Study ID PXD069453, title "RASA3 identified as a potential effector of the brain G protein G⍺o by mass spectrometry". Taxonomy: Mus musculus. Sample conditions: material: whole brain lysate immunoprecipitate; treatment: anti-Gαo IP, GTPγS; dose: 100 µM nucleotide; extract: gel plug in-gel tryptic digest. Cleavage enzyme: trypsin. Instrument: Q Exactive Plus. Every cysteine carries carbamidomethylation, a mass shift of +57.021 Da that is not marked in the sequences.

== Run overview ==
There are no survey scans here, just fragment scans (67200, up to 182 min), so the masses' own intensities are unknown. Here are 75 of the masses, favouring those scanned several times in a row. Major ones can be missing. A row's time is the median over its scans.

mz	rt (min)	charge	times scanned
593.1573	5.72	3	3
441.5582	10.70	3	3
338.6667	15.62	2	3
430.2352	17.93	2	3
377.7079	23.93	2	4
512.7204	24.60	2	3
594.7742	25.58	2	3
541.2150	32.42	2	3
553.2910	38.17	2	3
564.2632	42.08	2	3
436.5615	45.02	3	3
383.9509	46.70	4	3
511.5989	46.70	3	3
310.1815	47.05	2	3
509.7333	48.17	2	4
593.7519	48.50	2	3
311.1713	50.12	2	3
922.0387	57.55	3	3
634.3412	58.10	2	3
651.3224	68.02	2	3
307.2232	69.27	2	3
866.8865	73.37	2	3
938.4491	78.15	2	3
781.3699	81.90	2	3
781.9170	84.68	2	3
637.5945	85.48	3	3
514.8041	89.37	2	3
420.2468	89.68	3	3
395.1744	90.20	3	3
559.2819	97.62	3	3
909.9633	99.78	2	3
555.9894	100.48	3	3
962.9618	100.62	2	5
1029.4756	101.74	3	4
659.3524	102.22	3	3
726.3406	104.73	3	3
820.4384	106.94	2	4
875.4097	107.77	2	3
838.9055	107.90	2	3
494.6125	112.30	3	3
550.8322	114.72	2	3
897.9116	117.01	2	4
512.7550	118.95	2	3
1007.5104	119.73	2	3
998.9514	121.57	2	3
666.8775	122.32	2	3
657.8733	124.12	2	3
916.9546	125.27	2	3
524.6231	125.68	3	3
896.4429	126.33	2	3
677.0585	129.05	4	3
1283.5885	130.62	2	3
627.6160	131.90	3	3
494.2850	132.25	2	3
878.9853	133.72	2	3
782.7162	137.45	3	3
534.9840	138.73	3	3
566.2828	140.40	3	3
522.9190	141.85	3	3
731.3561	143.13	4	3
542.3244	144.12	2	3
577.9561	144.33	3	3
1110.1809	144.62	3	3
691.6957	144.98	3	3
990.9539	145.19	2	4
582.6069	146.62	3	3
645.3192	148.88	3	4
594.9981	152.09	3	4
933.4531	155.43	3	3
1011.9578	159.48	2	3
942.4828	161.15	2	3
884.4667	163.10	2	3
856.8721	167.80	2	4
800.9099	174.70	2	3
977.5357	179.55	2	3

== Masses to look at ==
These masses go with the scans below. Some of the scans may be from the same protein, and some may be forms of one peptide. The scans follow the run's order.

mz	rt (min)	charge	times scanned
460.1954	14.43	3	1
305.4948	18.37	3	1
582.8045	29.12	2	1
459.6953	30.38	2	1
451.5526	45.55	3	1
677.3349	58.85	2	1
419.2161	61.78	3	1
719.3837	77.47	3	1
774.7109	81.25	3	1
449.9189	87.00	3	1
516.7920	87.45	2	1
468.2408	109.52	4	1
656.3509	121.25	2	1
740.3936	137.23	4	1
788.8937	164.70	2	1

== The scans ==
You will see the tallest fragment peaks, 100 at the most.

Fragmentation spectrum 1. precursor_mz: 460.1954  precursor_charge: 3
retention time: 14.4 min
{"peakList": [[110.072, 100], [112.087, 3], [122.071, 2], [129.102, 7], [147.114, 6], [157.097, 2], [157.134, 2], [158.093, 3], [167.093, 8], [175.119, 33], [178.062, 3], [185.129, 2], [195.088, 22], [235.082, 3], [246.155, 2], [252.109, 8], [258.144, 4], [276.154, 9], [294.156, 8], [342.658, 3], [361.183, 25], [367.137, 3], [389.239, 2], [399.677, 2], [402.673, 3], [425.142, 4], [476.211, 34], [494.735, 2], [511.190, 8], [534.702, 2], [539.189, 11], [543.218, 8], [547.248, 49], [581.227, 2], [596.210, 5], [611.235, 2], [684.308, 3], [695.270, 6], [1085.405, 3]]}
Explained peaks: y1 +R (175.119); y3 +AD (361.183); y4 +D (476.211); y5 +A (547.248); y6 +H (684.308); y6++ (342.658); y7++ +N (399.677); y10++ +GDD (543.218); b2 +VG (157.097); b3 +H (294.156); b6 +GDD (581.227); b7 +N (695.270); y1-NH3 (158.093); y10-NH3++ (534.702); a2 (129.102); int GH-CO (167.093); int GH (195.088); int NH (252.109); int DNH (367.137); int HGDD (425.142); imm H (110.072); imm R-NH3 (112.087)
Rank 1: VGHGDDNHADADR
Reliability: high
Next best: none
From: Phosphatidylinositol-3-phosphate phosphatase MTMR1 (Mtmr1, Q9Z2C4)

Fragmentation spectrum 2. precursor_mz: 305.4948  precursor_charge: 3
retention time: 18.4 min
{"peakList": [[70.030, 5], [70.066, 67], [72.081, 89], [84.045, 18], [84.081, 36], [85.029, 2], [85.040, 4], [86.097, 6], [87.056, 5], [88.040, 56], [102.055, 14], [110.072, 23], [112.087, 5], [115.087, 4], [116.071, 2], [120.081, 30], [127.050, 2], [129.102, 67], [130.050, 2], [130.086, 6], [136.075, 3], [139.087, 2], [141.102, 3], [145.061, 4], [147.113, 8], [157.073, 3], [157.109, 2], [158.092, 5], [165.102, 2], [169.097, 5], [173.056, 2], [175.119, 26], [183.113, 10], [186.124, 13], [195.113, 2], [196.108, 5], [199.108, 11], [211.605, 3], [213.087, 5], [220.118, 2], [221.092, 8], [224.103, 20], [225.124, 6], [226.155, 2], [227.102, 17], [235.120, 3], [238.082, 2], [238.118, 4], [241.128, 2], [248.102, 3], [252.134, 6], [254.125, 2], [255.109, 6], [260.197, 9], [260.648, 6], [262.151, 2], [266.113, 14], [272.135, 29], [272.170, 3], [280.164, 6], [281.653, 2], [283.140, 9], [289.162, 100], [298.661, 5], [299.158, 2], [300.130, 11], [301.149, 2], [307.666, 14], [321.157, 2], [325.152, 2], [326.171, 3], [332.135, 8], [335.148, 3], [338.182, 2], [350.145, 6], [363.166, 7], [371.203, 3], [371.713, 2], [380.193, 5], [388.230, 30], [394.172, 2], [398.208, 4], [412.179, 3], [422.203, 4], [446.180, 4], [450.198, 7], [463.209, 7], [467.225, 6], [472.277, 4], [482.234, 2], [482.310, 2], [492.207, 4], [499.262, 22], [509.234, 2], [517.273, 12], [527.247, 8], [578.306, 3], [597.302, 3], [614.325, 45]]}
Explained peaks: y1 +R (175.119); y2 +N (289.162); y3 +V (388.230); y4 +E (517.273); y5 +P (614.325); y5++ (307.666); y6++ +K (371.713); b2 +DG (173.056); b3 +K (301.149); b4 +P (398.208); b5 +E (527.247); y1-H2O (157.109); y1-NH3 (158.092); y2-NH3 (272.135); y3-NH3 (371.203); y4-H2O (499.262); y5-NH3 (597.302); y5-H2O++ (298.661); b3-H2O (283.140); b4-H2O (380.193); b5-H2O (509.234); a1 (88.040); a2 (145.061); int GK (186.124); int PE-CO (199.108); int KP (226.155); int PE (227.102); int PEV (326.171); imm P (70.066); imm V (72.081); imm E-H2O (84.045); imm K-NH3 (84.081); imm N (87.056); imm E (102.055); imm R-NH3 (112.087)
Rank 1: DGKPEVNR
Reliability: high
Next best: none
From: Unconventional myosin-VI (Myo6, Q64331)

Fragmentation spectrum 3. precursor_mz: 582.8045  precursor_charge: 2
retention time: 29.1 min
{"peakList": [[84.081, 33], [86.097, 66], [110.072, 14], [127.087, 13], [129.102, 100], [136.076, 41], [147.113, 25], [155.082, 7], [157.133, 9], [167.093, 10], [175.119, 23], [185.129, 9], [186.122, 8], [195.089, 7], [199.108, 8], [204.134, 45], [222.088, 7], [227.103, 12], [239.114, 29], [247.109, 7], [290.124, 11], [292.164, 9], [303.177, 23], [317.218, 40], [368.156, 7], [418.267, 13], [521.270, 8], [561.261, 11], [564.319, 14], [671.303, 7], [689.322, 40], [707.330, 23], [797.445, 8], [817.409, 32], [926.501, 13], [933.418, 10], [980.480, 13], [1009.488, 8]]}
Explained peaks: y1 +R (175.119); y2 +Q (303.177); y4 +EE (561.261); y5 +Q (689.322); y6 +K (817.409); y7 +Y (980.480); b2 +LA (185.129); y5-H2O (671.303); a2 (157.133); imm K-NH3 (84.081); imm L/I (86.097); imm Y (136.076)
Rank 1: LAYKQEEQR
Reliability: high
Next best: none
From: Phosphatidylinositol-3-phosphate phosphatase MTMR1 (Mtmr1, Q9Z2C4)

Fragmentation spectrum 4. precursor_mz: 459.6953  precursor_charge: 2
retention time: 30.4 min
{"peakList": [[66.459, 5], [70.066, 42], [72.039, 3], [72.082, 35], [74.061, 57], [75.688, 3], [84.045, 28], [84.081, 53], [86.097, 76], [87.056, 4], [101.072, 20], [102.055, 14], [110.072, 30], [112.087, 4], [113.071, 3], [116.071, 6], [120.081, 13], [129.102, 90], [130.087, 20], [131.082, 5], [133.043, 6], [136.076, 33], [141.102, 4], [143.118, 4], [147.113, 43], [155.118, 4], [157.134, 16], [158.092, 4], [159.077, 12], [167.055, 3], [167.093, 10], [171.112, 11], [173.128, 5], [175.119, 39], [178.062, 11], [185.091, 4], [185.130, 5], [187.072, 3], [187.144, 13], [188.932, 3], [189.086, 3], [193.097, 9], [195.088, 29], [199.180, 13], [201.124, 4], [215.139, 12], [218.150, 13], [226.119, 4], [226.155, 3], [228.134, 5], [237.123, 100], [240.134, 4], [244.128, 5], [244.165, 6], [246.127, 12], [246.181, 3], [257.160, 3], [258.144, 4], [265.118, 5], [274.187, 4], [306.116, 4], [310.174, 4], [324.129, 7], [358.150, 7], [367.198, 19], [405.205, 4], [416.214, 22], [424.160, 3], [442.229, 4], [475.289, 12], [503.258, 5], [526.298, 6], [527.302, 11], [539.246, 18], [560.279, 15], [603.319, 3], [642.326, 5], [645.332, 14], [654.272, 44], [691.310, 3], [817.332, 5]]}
Explained peaks: y1 +K (147.113); y2 +Y (310.174); y3 +G (367.198); y5 +GD (539.246); y6 +D (654.272); y7 +Y (817.332); b2 +TY (265.118); y1-H2O (129.102); y1-NH3 (130.087); a1 (74.061); a2 (237.123); imm K-NH3 (84.081); imm Y (136.076)
Rank 1: TYDGDGYK
Reliability: high
Next best: none
From: Diphosphoinositol polyphosphate phosphohydrolase 1 (Nudt3, Q9JI46)

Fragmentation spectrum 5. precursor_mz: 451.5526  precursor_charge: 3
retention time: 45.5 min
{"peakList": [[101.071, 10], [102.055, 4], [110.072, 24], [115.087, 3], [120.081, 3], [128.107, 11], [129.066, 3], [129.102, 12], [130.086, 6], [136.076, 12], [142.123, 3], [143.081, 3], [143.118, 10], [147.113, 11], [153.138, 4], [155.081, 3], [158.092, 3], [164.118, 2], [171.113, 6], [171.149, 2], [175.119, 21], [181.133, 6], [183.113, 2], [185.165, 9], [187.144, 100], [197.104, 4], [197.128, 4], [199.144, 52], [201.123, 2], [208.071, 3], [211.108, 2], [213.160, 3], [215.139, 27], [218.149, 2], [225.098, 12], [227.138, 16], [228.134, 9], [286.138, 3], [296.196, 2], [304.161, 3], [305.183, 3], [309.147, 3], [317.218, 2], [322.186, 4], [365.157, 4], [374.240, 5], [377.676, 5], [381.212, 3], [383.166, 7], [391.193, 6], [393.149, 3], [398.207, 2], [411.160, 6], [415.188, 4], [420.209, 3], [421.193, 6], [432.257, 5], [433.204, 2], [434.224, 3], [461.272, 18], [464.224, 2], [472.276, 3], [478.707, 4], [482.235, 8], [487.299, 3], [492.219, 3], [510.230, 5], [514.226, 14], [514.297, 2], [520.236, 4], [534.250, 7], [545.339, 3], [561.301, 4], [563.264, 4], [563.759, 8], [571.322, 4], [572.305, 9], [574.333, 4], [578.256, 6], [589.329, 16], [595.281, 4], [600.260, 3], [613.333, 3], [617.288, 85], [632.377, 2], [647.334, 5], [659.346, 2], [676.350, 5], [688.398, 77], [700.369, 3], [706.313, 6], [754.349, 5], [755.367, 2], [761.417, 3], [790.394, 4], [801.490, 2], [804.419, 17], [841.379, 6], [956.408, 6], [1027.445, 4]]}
Explained peaks: y1 +K (147.113); y6 (754.349); y6++ (377.676); y7++ +L (434.224); y9++ +EE (563.264); b2 +QV (228.134); y1-H2O (129.102); y1-NH3 (130.086); b2-NH3 (211.108); a1 (101.071); imm E (102.055)
Rank 1: QVEELLM[+15.9949]AM[+15.9949]EK
Reliability: fairly high
Next best: none
From: ELKS/Rab6-interacting/CAST family member 1 (Erc1, Q99MI1)

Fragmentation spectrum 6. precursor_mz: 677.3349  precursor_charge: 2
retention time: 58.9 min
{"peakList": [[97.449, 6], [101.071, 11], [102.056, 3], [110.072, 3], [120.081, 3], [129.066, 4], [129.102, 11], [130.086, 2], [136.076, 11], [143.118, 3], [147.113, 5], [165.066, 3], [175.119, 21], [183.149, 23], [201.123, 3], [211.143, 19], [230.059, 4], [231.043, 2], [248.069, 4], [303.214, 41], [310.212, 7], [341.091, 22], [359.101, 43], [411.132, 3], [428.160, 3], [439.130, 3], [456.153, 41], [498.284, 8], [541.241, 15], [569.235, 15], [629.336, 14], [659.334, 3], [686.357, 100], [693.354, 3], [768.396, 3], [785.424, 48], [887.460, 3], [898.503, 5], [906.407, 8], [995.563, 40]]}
Explained peaks: y1 +R (175.119); y2 +K (303.214); y5 +PND (629.336); y6 +G (686.357); y7 +V (785.424); y8 +L (898.503); y9 +P (995.563); y9++ (498.284); b2 +CS (248.069); b3 +Q[-17.0265] (359.101); b4 +P (456.153); b5 +L (569.235); y7-NH3 (768.396); b2-H2O (230.059); b3-H2O (341.091); b4-NH3 (439.130); a4 (428.160); a5 (541.241); int PL-CO (183.149); int PL (211.143); int PLV (310.212)
Rank 1: CSQ[-17.0265]PLVGPNDKR
Reliability: medium
Next best: none
From: Phosphatidylinositol-3-phosphate phosphatase MTMR1 (Mtmr1, Q9Z2C4), if the peptide is right

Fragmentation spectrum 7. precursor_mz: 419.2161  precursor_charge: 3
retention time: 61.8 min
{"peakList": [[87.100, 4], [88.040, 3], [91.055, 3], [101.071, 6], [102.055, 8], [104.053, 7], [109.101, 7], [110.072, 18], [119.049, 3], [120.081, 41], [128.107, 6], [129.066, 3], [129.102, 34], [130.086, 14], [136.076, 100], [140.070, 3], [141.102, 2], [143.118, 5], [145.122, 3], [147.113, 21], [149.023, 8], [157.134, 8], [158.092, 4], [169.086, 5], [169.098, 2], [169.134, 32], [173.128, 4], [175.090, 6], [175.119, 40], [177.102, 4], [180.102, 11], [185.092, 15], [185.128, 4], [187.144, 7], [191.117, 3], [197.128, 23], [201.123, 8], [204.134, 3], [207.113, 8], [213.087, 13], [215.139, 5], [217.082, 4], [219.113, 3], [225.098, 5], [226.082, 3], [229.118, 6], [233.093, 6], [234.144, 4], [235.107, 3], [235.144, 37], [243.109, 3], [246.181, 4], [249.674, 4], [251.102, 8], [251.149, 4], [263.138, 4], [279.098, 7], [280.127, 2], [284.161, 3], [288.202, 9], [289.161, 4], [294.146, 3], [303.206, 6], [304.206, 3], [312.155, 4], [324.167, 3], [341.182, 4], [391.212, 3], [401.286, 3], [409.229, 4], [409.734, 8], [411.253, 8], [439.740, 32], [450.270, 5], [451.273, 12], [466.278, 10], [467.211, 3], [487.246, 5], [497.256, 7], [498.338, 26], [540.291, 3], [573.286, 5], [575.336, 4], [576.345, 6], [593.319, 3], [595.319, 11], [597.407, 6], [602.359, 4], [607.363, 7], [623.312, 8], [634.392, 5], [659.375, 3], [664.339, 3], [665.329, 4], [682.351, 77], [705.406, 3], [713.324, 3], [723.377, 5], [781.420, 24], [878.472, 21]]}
Explained peaks: y1 +R (175.119); y3 +YK (466.278); y4 +E (595.319); y5 +S (682.351); y6 +V (781.420); y6++ (391.212); y7 +P (878.472); y7++ (439.740); y8++ +D (497.256); b2 +VY (263.138); y1-NH3 (158.092); y4-H2O++ (289.161); y5-H2O (664.339); y5-NH3 (665.329); a2 (235.144); int PVS (284.161); int DPV (312.155); imm D (88.040); imm E (102.055); imm Y (136.076)
Rank 1: VYDPVSEYKR
Reliability: high
Next best: none
From: Phosphatidylinositol-3-phosphate phosphatase MTMR1 (Mtmr1, Q9Z2C4)

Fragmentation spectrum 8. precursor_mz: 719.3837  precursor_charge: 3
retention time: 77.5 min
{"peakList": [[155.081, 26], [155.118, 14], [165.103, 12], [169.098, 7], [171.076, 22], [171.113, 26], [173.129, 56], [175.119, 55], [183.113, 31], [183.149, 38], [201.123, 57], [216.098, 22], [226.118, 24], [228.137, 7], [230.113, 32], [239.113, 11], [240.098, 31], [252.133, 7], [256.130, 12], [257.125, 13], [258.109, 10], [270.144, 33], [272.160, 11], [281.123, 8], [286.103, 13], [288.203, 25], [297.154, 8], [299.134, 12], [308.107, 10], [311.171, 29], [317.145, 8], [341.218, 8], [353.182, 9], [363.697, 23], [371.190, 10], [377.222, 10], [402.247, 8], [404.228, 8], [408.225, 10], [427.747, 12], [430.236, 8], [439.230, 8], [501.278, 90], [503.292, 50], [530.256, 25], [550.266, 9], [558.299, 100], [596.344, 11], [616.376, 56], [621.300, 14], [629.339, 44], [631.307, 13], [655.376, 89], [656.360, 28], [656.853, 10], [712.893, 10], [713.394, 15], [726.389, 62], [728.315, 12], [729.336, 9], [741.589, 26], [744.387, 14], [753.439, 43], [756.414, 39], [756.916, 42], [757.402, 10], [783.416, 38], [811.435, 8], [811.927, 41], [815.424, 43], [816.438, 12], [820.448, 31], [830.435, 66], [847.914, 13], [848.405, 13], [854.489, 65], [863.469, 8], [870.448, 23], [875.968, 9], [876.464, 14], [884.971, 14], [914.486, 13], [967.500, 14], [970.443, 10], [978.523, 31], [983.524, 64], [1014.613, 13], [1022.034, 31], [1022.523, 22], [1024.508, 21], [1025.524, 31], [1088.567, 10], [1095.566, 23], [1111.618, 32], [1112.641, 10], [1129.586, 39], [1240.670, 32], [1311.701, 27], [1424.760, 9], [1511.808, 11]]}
Explained peaks: y1 +R (175.119); y2 +L (288.203); y3 +N (402.247); y4 +T (503.292); y5 +L (616.376); y6 +H (753.439); y6++ (377.222); y7 +T (854.489); y7++ (427.747); y8 +E (983.524); y9 +K (1111.618); y10 +E (1240.670); y11 +A (1311.701); y11++ (656.360); y12 +L (1424.760); y12++ (712.893); y13 +S (1511.808); y13++ (756.414); y14++ +Q (820.448); y17++ +STQ (978.523); y18++ +S (1022.034); b2 +LS (201.123); y14-H2O++ (811.435); y14-NH3++ (811.927); y15-NH3++ (875.968); b2-H2O (183.113); b3-H2O (270.144); b4-H2O (371.190); a2 (173.129); int SLA (272.160); int STQ-H2O (299.134); int STQ (317.145); y12++ M+1 (713.394); y13++ M+1 (756.916); y15-NH3++ M+1 (876.464)
Rank 1: LSSTQQSLAEKETHLTNLR
Reliability: high
Next best: none
From: ELKS/Rab6-interacting/CAST family member 1 (Erc1, Q99MI1)

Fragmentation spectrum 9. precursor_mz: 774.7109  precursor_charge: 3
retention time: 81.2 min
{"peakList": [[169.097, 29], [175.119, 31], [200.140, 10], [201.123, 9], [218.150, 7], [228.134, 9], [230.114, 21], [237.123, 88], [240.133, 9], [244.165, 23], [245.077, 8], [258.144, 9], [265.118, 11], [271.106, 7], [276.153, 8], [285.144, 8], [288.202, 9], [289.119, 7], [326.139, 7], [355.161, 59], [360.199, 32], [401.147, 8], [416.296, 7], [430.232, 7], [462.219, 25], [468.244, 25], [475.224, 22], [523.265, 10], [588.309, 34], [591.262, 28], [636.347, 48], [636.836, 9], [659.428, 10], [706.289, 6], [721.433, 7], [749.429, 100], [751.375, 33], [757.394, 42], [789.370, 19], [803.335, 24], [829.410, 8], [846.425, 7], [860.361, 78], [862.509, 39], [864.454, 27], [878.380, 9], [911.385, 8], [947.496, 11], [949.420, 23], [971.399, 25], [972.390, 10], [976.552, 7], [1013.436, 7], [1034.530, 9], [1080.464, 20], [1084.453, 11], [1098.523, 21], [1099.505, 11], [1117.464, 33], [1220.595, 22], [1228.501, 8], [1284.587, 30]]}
Explained peaks: y2 +EK (276.153); y4 +GE (462.219); y5 +E (591.262); y6 +D (706.289); y7 +P (803.335); y8 +G (860.361); y10 +EQ (1117.464); b6 (523.265); b7 +L (636.347); b8 +I (749.429); b9 +I (862.509); b10 +N (976.552); y2-H2O (258.144); y9-NH3 (971.399); y11-NH3 (1228.501); a8 (721.433)
Rank 1: GLHGSALIINTQEQGPDEGEEK
Reliability: high
Next best: none
From: Amyloid beta precursor protein binding family B member 1 (Apbb1, Q9QXJ1)

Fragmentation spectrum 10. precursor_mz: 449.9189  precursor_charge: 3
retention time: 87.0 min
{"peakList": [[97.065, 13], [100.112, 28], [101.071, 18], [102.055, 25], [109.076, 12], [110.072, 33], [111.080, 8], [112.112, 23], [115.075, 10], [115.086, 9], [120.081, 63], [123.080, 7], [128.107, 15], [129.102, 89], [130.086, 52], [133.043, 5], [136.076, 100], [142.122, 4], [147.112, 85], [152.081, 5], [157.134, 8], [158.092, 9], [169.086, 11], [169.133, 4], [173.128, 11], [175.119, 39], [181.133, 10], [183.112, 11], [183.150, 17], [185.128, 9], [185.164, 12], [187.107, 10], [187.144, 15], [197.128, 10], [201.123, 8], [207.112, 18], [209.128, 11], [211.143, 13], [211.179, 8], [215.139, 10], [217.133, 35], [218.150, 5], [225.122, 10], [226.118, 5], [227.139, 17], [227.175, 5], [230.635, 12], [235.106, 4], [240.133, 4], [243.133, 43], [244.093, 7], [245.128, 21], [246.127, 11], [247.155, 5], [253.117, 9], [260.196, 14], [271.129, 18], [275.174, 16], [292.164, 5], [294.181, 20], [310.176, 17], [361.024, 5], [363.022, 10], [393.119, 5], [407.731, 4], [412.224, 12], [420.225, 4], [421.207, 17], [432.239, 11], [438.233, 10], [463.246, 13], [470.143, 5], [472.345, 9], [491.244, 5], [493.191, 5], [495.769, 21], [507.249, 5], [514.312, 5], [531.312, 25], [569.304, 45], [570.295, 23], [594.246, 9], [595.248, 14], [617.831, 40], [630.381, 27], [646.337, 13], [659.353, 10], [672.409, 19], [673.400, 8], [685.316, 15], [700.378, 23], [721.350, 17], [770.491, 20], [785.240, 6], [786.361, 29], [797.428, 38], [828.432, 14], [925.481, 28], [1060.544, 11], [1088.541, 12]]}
Explained peaks: y1 +K (147.112); y2 +Y (310.176); y3 +Q (438.233); y6 +PAD (721.350); y8++ +IR (495.769); y9++ +F (569.304); y10++ +P (617.831); y10+++ (412.224); b2 +IP (211.143); y1-H2O (129.102); y1-NH3 (130.086); y2-H2O (292.164); y3-H2O (420.225); y3-NH3 (421.207); a2 (183.150); int PFIR (514.312); imm Q (101.071); imm F (120.081); imm Y (136.076)
Rank 1: IPFIRPADQYK
Reliability: high
Next best: none
From: Unconventional myosin-VI (Myo6, Q64331)

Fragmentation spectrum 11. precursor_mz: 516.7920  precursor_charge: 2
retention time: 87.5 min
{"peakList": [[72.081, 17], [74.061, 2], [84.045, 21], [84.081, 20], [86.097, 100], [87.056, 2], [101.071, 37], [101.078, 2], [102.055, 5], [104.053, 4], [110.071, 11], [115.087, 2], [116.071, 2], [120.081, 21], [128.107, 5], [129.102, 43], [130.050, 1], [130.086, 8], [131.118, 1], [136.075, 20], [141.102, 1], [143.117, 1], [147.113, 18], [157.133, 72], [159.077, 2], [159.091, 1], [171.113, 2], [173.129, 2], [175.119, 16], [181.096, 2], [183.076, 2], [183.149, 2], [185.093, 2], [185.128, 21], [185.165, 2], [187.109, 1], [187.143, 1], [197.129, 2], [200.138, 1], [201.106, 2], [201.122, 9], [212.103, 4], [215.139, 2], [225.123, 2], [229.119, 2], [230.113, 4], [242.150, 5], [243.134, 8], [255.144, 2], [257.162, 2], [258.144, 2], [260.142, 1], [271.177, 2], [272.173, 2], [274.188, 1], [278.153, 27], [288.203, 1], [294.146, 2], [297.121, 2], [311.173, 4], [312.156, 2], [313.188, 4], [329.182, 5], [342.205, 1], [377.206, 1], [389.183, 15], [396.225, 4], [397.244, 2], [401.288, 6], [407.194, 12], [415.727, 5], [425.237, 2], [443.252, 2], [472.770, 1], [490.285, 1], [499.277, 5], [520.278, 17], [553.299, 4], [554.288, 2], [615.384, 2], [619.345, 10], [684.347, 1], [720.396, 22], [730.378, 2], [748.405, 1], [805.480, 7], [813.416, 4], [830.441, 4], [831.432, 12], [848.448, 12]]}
Explained peaks: y1 +K (147.113); y2 +M (278.153); y3 +E (407.194); y4 +I (520.278); y5 +V (619.345); y6 +T (720.396); y7 +Q (848.448); b2 +AL (185.128); b3 +Q (313.188); y1-H2O (129.102); y1-NH3 (130.086); y2-H2O (260.142); y3-H2O (389.183); y7-H2O (830.441); y7-NH3 (831.432); y7-H2O++ (415.727); b4-H2O (396.225); a2 (157.133); int TV-CO (173.129); int TV (201.122); int QT-H2O (212.103); int IE-CO (215.139); int IE-H2O (225.123); int QT (230.113); int LQ (242.150); int IE (243.134); int QTV-H2O (311.173); int QTV (329.182); int TVIE (443.252); imm V (72.081); imm T (74.061); imm E-H2O (84.045); imm K-NH3 (84.081); imm L/I (86.097); imm Q (101.071); imm E (102.055); imm M (104.053)
Rank 1: ALQTVIEMK
Reliability: high
Next best: none
From: ELKS/Rab6-interacting/CAST family member 1 (Erc1, Q99MI1) (or a close relative)

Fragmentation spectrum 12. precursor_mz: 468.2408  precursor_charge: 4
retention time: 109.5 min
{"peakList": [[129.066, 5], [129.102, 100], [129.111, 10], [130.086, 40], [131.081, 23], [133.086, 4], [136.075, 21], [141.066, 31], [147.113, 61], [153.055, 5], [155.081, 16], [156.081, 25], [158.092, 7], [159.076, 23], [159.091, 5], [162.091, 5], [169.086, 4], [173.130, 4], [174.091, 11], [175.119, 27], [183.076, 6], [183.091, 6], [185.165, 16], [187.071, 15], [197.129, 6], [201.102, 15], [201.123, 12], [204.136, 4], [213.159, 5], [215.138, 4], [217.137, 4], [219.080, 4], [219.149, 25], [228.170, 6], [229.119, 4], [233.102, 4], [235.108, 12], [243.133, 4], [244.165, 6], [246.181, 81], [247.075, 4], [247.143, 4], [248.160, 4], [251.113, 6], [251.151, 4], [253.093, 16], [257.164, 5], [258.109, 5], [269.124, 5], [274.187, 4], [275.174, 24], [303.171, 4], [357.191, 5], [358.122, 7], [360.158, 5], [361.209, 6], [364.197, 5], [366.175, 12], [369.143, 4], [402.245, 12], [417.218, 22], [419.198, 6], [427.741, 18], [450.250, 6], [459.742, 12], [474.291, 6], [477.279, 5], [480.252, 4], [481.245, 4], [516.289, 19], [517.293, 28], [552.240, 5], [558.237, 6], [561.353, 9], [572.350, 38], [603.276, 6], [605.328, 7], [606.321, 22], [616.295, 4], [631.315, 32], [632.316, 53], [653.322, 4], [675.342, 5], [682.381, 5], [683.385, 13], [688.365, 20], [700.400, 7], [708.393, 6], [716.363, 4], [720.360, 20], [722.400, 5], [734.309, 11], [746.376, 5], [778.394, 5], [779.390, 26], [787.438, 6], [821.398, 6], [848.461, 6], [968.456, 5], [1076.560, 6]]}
Explained peaks: y1 +K (147.113); y2 +V (246.181); y3 +D (361.209); y4 +L (474.291); y5 +M (605.328); y5++ (303.171); y6 +D (720.360); y7 +K (848.461); y9 +DL (1076.560); b2 +GT (159.076); y1-H2O (129.102); y1-NH3 (130.086); y2-H2O (228.170); b2-H2O (141.066); b3-H2O (269.124); b14-H2O++ (746.376); a2 (131.081); int AGE (258.109); int DML (360.158); int IHD (366.175)
Rank 1: GTQAGEIHDLKDMLDVK
Reliability: high
Next best: none
From: ELKS/Rab6-interacting/CAST family member 1 (Erc1, Q99MI1)

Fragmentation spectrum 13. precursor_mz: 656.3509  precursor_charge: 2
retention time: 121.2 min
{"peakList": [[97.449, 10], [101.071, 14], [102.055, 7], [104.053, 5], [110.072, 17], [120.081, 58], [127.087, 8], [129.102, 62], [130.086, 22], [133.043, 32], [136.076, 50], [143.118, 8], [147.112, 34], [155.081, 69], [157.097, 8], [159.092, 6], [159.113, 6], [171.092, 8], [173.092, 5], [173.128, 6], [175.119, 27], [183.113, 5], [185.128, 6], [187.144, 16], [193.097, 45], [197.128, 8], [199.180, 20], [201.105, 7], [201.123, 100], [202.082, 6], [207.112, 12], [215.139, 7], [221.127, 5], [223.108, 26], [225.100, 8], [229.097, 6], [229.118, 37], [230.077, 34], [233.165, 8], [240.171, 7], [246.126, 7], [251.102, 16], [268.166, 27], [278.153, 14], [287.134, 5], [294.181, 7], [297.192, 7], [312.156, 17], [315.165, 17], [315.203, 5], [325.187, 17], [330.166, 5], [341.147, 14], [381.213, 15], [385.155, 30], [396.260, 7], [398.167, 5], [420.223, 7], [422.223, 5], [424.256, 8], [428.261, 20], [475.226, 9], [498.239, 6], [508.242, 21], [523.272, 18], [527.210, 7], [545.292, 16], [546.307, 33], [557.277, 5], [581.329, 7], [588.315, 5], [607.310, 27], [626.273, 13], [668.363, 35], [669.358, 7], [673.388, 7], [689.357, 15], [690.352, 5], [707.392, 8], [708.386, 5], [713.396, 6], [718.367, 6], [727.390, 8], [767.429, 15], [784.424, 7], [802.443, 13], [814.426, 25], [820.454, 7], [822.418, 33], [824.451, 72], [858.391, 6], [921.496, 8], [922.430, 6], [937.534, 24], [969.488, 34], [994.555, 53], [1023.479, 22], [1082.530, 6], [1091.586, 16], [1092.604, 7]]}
Explained peaks: y1 +K (147.112); y2 +F (294.181); y3 +S (381.213); y5 +SL (581.329); y6 +S (668.363); y7 +V (767.429); y8 +G (824.451); y9 +L (937.534); y10 +G (994.555); y11++ +P (546.307); y1-H2O (129.102); y1-NH3 (130.086); a2 (193.097); int PGL (268.166); int PGLG (325.187); int PGLGV (424.256); imm F (120.081); imm Y (136.076)
Rank 1: GYPGLGVSSLSFK
Reliability: high
Next best: none
From: tRNA (34-2'-O)-methyltransferase regulator WDR6 (Wdr6, Q99ME2)

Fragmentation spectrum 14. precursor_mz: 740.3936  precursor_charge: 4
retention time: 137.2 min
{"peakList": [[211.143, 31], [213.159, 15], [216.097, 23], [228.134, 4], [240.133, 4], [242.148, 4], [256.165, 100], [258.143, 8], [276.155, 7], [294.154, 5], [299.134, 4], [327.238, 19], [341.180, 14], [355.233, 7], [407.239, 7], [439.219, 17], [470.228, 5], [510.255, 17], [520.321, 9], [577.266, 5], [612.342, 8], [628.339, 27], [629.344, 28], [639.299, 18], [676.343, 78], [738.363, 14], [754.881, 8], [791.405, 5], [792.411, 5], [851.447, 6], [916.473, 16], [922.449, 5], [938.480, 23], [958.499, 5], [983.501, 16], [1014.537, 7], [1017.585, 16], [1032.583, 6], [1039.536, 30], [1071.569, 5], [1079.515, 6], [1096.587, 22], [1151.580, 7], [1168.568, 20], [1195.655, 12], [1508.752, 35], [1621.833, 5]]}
Explained peaks: y2 +EK (276.155); y3 +Y (439.219); y4 +A (510.255); y5 +E (639.299); y6 +V (738.363); y7 +L (851.447); y8 +S (938.480); y9 +T (1039.536); y10 +E (1168.568); y13 +PDK (1508.752); y13++ (754.881); y14 +L (1621.833); y18++ (1014.537); b3 +AAL (256.165); b4 +V (355.233); y2-H2O (258.143); a4 (327.238); int LP (211.143); int LV (213.159); int GGT (216.097); int GHV (294.154); int PDK (341.180); int IGHV (407.239); int PDKE (470.228)
Rank 1: AALVGGTTM[+15.9949]IIGHVLPDKETSLVEAYEK
Reliability: high
Next best: none
From: Dihydropyrimidinase-related protein 5 (Dpysl5, Q9EQF6)

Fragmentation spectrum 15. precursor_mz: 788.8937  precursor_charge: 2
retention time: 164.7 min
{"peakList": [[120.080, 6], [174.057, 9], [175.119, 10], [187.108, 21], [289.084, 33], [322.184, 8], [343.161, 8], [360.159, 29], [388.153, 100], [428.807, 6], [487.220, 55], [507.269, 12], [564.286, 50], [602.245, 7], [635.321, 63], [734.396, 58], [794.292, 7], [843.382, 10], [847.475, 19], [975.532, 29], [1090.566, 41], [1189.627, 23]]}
Explained peaks: nothing assigned
Rank 1: unknown

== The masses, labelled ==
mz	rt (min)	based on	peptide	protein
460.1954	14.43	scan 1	VGHGDDNHADADR	Mtmr1
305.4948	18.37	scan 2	DGKPEVNR	Myo6
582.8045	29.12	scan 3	LAYKQEEQR	Mtmr1
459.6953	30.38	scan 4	TYDGDGYK	Nudt3
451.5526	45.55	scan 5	QVEELLM[+15.9949]AM[+15.9949]EK	Erc1
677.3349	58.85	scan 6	CSQ[-17.0265]PLVGPNDKR (uncertain)	Mtmr1, if the peptide is right
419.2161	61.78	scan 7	VYDPVSEYKR	Mtmr1
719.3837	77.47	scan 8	LSSTQQSLAEKETHLTNLR	Erc1
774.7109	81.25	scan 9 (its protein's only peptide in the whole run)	GLHGSALIINTQEQGPDEGEEK	Apbb1 (rests on one peptide)
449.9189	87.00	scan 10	IPFIRPADQYK	Myo6
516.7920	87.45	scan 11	ALQTVIEMK	Erc1 (or a close relative)
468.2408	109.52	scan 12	GTQAGEIHDLKDMLDVK	Erc1
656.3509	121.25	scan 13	GYPGLGVSSLSFK	Wdr6
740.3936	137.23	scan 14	AALVGGTTM[+15.9949]IIGHVLPDKETSLVEAYEK	Dpysl5
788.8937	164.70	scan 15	no label	-

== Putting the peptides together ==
- Scans 1, 3 and 7: 3 peptides of Phosphatidylinositol-3-phosphate phosphatase MTMR1 (Mtmr1, Q9Z2C4). These scans cover residues 188-196, 233-242 and 489-501 of its 669 residues. Scan 6 may belong here too.
- Scans 2 and 10: 2 peptides of Unconventional myosin-VI (Myo6, Q64331). These scans cover residues 862-869 and 1150-1160 of its 1262 residues.
- Scans 5, 8, 11 and 12: 4 peptides of ELKS/Rab6-interacting/CAST family member 1 (Erc1, Q99MI1). These scans cover residues 379-387, 553-569, 877-887 and 899-917 of its 1120 residues. 1 of the peptides could also come from a close relative.